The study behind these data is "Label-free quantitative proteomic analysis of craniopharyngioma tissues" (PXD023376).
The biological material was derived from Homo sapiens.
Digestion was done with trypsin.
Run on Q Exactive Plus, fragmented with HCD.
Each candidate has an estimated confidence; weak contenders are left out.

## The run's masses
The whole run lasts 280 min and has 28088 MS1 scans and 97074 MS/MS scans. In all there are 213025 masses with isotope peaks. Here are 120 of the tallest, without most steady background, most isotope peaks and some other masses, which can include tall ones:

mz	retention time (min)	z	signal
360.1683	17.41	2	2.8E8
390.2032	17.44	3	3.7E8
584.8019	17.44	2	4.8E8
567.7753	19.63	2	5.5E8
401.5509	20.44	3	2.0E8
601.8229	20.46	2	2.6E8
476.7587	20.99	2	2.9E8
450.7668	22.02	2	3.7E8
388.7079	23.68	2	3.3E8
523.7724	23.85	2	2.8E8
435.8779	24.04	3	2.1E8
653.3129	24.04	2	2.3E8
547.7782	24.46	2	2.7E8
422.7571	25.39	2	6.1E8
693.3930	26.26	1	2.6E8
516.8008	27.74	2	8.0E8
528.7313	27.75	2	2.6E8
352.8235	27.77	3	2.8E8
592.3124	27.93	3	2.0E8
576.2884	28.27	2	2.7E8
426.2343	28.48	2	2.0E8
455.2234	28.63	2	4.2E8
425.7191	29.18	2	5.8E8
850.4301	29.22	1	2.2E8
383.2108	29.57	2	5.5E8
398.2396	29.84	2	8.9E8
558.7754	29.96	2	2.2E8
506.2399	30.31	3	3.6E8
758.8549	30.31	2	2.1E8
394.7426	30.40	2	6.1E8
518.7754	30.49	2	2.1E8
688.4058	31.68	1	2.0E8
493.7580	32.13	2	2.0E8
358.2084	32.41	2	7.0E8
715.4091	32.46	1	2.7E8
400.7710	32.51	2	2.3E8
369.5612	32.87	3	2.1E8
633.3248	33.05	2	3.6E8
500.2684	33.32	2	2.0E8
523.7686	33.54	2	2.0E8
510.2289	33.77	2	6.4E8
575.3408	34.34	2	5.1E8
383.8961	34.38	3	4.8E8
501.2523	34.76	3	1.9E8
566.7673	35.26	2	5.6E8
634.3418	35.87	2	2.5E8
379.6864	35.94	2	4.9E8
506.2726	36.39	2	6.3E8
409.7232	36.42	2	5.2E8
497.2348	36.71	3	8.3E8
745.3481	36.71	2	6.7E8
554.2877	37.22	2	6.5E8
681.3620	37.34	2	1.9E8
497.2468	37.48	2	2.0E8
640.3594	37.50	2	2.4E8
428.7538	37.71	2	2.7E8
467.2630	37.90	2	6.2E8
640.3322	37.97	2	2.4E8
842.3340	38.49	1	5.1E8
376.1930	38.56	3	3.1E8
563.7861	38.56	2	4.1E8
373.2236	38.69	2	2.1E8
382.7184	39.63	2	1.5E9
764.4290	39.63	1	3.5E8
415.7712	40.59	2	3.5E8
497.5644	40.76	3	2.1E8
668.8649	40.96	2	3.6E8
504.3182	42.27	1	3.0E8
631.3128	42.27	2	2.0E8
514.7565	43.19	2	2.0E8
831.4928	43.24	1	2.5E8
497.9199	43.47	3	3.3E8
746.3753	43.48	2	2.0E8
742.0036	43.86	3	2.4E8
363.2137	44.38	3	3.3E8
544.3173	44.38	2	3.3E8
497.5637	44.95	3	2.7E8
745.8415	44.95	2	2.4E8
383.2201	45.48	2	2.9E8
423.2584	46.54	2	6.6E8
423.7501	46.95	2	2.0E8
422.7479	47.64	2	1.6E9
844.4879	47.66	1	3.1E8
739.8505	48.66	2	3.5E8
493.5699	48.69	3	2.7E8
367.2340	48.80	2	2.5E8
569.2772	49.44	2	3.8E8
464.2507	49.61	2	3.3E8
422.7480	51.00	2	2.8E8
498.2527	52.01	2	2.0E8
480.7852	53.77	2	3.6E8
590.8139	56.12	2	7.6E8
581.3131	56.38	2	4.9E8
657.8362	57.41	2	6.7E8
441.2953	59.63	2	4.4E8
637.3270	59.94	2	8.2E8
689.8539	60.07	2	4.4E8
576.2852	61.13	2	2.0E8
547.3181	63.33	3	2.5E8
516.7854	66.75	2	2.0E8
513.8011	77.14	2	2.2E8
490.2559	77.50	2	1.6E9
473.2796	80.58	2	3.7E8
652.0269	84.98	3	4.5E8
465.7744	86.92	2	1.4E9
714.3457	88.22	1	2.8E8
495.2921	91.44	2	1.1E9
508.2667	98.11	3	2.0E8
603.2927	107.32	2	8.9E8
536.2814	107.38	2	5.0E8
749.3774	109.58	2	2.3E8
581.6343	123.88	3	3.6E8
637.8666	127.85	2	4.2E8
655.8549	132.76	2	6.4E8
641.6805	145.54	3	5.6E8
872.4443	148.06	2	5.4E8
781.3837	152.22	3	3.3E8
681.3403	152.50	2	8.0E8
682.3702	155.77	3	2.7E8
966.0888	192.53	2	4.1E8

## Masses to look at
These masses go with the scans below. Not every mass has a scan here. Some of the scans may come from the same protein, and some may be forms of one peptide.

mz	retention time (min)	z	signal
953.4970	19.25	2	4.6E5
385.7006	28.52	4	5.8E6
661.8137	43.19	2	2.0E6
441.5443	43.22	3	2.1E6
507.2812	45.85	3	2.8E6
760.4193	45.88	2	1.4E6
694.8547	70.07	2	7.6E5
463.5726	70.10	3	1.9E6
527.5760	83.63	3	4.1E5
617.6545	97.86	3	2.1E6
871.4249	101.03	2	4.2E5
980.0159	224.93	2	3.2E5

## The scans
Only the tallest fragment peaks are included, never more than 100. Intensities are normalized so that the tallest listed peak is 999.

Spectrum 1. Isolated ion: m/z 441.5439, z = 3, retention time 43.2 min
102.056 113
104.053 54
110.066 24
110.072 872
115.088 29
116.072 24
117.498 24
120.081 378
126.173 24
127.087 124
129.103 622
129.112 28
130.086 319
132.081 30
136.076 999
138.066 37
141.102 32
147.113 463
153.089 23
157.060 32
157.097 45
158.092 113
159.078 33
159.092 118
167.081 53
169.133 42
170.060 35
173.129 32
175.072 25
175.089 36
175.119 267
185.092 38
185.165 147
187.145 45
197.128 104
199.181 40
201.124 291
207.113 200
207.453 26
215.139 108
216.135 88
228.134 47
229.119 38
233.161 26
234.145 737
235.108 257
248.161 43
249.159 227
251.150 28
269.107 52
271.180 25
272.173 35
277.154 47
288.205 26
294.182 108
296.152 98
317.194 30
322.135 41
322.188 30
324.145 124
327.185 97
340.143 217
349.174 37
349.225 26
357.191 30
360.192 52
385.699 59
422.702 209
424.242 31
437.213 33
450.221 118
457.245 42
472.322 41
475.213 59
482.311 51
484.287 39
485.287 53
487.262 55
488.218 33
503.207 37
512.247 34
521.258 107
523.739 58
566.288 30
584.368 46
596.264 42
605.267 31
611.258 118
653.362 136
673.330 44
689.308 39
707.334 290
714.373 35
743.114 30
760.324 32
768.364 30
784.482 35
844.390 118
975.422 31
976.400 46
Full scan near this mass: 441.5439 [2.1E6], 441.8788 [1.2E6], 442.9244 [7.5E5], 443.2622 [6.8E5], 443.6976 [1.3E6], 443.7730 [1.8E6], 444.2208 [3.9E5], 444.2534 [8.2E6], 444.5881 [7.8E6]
First choice: IYAMHWATDSK
Confidence in the match: very strong
Fragment ions: 104.053: M immonium; 110.072: H immonium; 129.103: y1-18; 130.086: y1-17; 136.076: Y immonium; 147.113: y1; 159.092: W immonium; 175.089: y3^2+; 207.113: YA-28 internal; 216.135: y2-18; 234.145: y2; 235.108: YA internal; 249.159: a2; 269.107: MH internal; 277.154: b2; 296.152: HW-28 internal; 324.145: HW internal; 340.143: AMH internal; 349.174: y3; 422.702: y7^2+; 437.213: b7^2+; 450.221: y4; 488.218: y8^2+; 503.207: YAMH internal; 521.258: y5; 523.739: y9^2+; 596.264: y10-18^2+; 605.267: y10^2+; 707.334: y6; 844.390: y7; 975.422: y8

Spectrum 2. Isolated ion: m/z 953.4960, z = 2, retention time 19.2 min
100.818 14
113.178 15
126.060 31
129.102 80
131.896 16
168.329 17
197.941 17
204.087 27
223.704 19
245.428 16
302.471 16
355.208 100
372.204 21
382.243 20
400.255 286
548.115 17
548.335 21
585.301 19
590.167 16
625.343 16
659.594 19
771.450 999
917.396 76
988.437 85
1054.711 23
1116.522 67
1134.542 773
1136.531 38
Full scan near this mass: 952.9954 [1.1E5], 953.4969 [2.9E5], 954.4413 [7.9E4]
First choice: unknown

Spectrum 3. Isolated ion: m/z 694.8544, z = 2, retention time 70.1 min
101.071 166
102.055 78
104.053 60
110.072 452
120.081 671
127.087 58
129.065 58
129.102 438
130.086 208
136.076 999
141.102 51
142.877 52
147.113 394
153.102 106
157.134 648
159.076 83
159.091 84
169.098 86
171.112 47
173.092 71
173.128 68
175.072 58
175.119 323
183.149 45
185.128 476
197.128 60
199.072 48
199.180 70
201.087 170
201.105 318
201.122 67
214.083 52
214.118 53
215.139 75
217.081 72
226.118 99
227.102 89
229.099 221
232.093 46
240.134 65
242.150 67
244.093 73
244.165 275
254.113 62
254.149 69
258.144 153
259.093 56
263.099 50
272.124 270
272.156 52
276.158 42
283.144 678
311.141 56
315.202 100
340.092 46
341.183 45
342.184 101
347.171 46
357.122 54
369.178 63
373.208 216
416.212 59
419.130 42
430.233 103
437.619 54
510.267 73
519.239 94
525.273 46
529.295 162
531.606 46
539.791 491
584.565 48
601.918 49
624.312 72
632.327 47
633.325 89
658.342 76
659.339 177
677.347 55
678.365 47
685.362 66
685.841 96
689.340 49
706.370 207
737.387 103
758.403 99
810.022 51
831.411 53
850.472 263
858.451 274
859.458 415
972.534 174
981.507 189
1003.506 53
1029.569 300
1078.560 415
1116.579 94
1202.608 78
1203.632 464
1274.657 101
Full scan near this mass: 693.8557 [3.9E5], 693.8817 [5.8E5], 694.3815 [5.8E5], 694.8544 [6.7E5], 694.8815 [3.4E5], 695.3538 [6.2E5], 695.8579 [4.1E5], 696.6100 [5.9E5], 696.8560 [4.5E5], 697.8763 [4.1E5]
First choice: YFPMLLNHPEK
Confidence in the match: very strong
Fragment ions: 102.055: E immonium; 104.053: M immonium; 110.072: H immonium; 120.081: F immonium; 129.102: y1-18; 130.086: y1-17; 136.076: Y immonium; 147.113: y1; 258.144: y2-18; 276.158: y2; 283.144: a2; 311.141: b2; 342.184: PML internal; 373.208: y3; 510.267: y4; 539.791: y9^2+; 624.312: y5; 685.841: precursor-18^2+; 706.370: PMLLNH internal; 737.387: y6; 850.472: y7; 981.507: y8; 1078.560: y9

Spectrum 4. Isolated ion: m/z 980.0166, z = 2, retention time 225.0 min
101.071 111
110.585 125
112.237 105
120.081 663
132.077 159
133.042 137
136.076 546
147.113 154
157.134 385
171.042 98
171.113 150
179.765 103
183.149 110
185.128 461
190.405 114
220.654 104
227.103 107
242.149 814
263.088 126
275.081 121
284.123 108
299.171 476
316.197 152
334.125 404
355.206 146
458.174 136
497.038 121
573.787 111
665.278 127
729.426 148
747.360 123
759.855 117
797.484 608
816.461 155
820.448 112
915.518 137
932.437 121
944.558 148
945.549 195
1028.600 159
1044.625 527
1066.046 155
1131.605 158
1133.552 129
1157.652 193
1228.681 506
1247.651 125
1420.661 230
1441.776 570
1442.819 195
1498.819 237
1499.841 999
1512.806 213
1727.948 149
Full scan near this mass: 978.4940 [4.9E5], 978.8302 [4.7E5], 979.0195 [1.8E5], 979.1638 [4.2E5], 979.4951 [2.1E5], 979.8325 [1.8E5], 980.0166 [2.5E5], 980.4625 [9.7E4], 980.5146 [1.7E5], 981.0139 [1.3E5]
First choice: AC(+57.02)ADVTLAELVSGLEVVGR
Confidence in the match: strong
Fragment ions: 133.042: C(cam) immonium; 729.426: y7; 816.461: y8; 820.448: y16-17^2+; 915.518: y9; 1028.600: y10; 1157.652: y11; 1228.681: y12; 1442.819: y14; 1727.948: y17

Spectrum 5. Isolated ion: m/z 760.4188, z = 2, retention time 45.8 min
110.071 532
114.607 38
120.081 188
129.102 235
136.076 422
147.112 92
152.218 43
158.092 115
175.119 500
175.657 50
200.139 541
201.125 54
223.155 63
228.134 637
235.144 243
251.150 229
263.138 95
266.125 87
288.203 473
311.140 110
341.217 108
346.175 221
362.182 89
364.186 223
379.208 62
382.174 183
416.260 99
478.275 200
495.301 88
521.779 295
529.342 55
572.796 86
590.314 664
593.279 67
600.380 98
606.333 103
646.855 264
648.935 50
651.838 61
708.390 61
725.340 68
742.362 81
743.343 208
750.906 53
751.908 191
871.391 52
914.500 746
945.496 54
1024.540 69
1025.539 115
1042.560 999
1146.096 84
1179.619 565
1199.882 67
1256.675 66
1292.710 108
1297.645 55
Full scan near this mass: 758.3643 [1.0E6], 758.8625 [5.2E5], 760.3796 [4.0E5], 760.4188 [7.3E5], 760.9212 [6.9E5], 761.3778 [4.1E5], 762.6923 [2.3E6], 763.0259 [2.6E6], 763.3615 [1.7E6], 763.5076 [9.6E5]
First choice: NILHQGQEAILQR
Confidence in the match: very strong
Fragment ions: 110.071: H immonium; 158.092: y1-17; 175.119: y1; 200.139: a2; 223.155: LH-28 internal; 228.134: b2; 251.150: LH internal; 266.125: HQ internal; 341.217: b3; 379.208: LHQ internal; 416.260: y3; 478.275: b4; 521.779: y9^2+; 529.342: y4; 590.314: y10^2+; 600.380: y5; 606.333: b5; 646.855: y11^2+; 751.908: precursor-17^2+; 914.500: y8; 1024.540: y9-18; 1025.539: y9-17; 1042.560: y9; 1179.619: y10; 1292.710: y11

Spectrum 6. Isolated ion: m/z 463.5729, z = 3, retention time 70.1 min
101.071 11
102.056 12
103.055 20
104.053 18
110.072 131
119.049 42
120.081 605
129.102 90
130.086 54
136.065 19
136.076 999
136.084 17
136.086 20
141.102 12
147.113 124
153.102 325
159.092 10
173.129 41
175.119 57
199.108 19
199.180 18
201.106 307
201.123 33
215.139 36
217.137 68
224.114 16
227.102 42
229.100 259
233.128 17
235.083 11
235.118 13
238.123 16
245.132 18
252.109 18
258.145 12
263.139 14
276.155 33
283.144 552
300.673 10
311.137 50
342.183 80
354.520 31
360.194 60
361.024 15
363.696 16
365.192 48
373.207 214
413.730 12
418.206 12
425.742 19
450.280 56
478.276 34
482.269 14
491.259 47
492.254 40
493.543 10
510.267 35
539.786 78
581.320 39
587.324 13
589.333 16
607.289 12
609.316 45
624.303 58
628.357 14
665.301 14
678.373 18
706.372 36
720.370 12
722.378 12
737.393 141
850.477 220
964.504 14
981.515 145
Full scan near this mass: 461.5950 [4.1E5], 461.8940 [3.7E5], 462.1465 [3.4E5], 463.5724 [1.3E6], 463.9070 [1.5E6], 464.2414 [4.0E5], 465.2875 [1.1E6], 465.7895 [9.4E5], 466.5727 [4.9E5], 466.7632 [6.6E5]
The same neutral mass as scan 3, at another charge and at about the same time. The peaks in common include that scan's y2, y3, y4, y5, y6, y7, y8 and y9^2+.
First choice: YFPMLLNHPEK
Confidence in the match: very strong
Fragment ions: 102.056: E immonium; 104.053: M immonium; 110.072: H immonium; 120.081: F immonium; 129.102: y1-18; 130.086: y1-17; 136.076: Y immonium; 147.113: y1; 199.108: PE-28 internal; 201.106: PM-28 internal; 217.137: ML-28 internal; 224.114: NH-28 internal; 227.102: PE internal; 229.100: PM internal; 235.118: HP internal; 245.132: ML internal; 252.109: NH internal; 258.145: y2-18; 276.155: y2; 283.144: a2; 311.137: b2; 342.183: PML internal; 360.194: y6-18^2+; 365.192: LNH internal; 373.207: y3; 425.742: y7^2+; 478.276: LLNH internal; 491.259: y8^2+; 492.254: y4-18; 510.267: y4; 539.786: y9^2+; 607.289: y5-17; 624.303: y5; 706.372: PMLLNH internal; 720.370: y6-17; 737.393: y6; 850.477: y7; 981.515: y8

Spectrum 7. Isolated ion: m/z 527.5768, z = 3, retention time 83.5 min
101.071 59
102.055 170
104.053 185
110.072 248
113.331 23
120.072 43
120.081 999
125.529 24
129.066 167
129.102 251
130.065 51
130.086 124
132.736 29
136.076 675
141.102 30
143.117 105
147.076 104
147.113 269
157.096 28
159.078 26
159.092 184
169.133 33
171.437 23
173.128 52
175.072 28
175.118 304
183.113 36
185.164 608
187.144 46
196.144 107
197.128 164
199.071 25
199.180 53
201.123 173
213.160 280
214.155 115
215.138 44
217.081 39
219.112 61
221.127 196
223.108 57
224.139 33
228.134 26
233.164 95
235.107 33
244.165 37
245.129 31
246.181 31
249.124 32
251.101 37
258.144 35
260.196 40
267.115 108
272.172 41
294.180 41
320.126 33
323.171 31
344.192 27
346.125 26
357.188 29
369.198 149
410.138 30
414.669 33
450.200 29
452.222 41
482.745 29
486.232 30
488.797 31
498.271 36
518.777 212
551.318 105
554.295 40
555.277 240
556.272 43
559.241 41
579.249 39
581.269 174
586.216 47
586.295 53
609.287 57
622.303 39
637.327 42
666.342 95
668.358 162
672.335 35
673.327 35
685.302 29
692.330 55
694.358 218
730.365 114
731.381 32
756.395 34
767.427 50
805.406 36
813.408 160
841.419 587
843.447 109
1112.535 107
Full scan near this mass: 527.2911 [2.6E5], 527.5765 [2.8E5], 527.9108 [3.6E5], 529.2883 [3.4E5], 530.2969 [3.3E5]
First choice: SSYMDTEVLWGHR
Confidence in the match: very strong
Fragment ions: 102.055: E immonium; 104.053: M immonium; 110.072: H immonium; 136.076: Y immonium; 147.076: a2; 159.092: W immonium; 175.072: b2; 175.118: y1; 320.126: b3-18; 346.125: DTE internal; 357.188: LWG internal; 369.198: y3; 410.138: YMD internal; 555.277: y4; 622.303: y10^2+; 668.358: y5; 767.427: y6; 1112.535: y9

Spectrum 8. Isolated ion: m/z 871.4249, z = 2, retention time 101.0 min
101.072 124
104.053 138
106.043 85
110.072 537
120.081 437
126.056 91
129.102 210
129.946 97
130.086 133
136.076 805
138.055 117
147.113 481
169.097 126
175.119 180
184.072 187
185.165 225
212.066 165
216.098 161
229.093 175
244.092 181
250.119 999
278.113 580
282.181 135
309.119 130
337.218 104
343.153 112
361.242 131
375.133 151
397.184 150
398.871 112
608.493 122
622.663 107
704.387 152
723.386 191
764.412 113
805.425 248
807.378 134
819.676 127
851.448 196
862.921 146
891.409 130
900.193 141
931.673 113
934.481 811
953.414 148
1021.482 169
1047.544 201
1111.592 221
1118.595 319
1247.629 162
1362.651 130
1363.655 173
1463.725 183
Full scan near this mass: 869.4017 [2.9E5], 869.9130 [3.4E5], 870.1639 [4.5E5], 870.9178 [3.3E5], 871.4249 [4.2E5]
First choice: QDMQQFLQTSSSTLK
Confidence in the match: very strong
Fragment ions: 101.072: a1; 104.053: M immonium; 120.081: F immonium; 129.102: y1-18; 130.086: y1-17; 147.113: y1; 216.098: a2; 244.092: b2; 361.242: y3; 375.133: b3; 723.386: y7; 851.448: y8; 862.921: precursor-17^2+; 891.409: b7; 1111.592: y10

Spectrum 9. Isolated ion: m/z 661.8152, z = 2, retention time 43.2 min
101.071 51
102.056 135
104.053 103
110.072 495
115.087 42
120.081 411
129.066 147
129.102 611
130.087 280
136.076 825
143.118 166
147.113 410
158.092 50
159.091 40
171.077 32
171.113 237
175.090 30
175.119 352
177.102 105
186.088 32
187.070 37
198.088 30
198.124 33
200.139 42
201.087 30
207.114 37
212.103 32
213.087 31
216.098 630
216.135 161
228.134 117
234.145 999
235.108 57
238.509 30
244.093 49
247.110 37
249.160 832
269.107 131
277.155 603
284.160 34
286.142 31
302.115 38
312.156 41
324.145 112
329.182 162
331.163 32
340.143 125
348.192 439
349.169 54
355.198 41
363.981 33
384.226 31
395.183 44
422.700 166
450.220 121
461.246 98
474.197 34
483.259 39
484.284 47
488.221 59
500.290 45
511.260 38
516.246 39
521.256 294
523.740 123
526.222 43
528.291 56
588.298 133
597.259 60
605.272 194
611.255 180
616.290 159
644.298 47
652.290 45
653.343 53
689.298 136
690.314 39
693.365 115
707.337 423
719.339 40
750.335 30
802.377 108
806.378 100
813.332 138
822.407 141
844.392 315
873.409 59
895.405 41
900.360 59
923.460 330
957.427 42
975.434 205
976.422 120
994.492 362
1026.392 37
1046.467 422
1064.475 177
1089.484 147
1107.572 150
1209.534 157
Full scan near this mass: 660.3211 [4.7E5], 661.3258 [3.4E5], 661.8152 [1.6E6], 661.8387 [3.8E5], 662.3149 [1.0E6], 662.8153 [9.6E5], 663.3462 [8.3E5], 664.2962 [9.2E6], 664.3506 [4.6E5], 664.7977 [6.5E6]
The same neutral mass as scan 1, at another charge and at about the same time. Recurring here: that scan's y5, y6, y7, y7^2+, y8, y8^2+, y9^2+ and y10^2+.
First choice: IYAMHWATDSK
Confidence in the match: very strong
Fragment ions: 104.053: M immonium; 110.072: H immonium; 129.102: y1-18; 130.087: y1-17; 136.076: Y immonium; 147.113: y1; 159.091: W immonium; 207.114: YA-28 internal; 216.135: y2-18; 234.145: y2; 235.108: YA internal; 249.160: a2; 269.107: MH internal; 277.155: b2; 324.145: HW internal; 331.163: y3-18; 340.143: AMH internal; 348.192: b3; 349.169: y3; 395.183: HWA internal; 422.700: y7^2+; 450.220: y4; 474.197: WATD internal; 488.221: y8^2+; 521.256: y5; 523.740: y9^2+; 526.222: AMHW internal; 588.298: a5; 605.272: y10^2+; 616.290: b5; 690.314: y6-17; 707.337: y6; 802.377: b6; 844.392: y7; 873.409: b7; 957.427: y8-18; 975.434: y8; 1046.467: y9; 1089.484: b9; 1209.534: y10

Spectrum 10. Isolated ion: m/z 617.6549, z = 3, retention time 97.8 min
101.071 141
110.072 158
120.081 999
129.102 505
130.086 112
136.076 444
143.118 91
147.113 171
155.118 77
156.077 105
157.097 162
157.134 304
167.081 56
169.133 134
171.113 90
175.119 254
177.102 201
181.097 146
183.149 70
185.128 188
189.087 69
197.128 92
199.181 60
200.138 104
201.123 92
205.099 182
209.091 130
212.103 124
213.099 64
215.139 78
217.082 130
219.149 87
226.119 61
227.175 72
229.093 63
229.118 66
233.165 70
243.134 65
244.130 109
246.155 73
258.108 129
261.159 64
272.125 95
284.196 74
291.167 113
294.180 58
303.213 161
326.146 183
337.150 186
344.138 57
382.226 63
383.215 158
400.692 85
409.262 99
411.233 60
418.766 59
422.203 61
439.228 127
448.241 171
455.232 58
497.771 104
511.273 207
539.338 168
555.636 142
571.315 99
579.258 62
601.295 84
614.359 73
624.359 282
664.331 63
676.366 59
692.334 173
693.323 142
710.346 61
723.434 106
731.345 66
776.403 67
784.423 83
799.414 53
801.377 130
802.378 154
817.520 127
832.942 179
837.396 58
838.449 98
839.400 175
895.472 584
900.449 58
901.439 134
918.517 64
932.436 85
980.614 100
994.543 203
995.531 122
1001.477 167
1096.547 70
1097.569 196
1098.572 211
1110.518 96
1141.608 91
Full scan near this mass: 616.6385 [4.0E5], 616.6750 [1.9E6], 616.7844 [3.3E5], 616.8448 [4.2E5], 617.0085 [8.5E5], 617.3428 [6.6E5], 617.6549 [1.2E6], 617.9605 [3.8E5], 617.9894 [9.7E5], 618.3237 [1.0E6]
First choice: QPQENLFVGDVLQHAR
Confidence in the match: very strong
Fragment ions: 101.071: a1; 110.072: H immonium; 120.081: F immonium; 175.119: y1; 209.091: b2-17; 226.119: b2; 246.155: y2; 272.125: VGD internal; 337.150: b3-17; 383.215: y3; 448.241: y8^2+; 497.771: y9^2+; 511.273: y4; 571.315: y10^2+; 579.258: b5-18; 624.359: y5; 676.366: y12-17^2+; 692.334: b6-18; 693.323: b6-17; 710.346: b6; 723.434: y6; 838.449: y7; 839.400: b7-18; 895.472: y8; 994.543: y9; 1110.518: b10-18; 1141.608: y10

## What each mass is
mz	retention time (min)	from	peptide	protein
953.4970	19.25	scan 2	unassigned	-
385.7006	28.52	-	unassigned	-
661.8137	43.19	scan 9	IYAMHWATDSK	GNB3
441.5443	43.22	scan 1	IYAMHWATDSK	GNB3
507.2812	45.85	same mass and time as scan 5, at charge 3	NILHQGQEAILQR	DCPS
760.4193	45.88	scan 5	NILHQGQEAILQR	DCPS
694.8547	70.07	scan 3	YFPMLLNHPEK	B3GNT7
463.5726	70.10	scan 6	YFPMLLNHPEK	B3GNT7
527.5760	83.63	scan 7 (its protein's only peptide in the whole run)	SSYMDTEVLWGHR	KCNJ5 (rests on one peptide)
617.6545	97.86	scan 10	QPQENLFVGDVLQHAR	B3GNT7
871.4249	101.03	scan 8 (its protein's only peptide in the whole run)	QDMQQFLQTSSSTLK	GPC5 (rests on one peptide)
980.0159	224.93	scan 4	AC(+57.02)ADVTLAELVSGLEVVGR	GNB3

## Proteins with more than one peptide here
- Scans 1, 4 and 9: 2 peptides of Guanine nucleotide-binding protein G(I)/G(S)/G(T) subunit beta-3 (GNB3, P16520). These scans cover residues 24-42 and 58-68 of its 340 residues.
- Scans 3, 6 and 10: 2 peptides of UDP-GlcNAc:betaGal beta-1,3-N-acetylglucosaminyltransferase 7 (B3GNT7, Q8NFL0). These scans cover residues 119-129 and 258-273 of its 401 residues.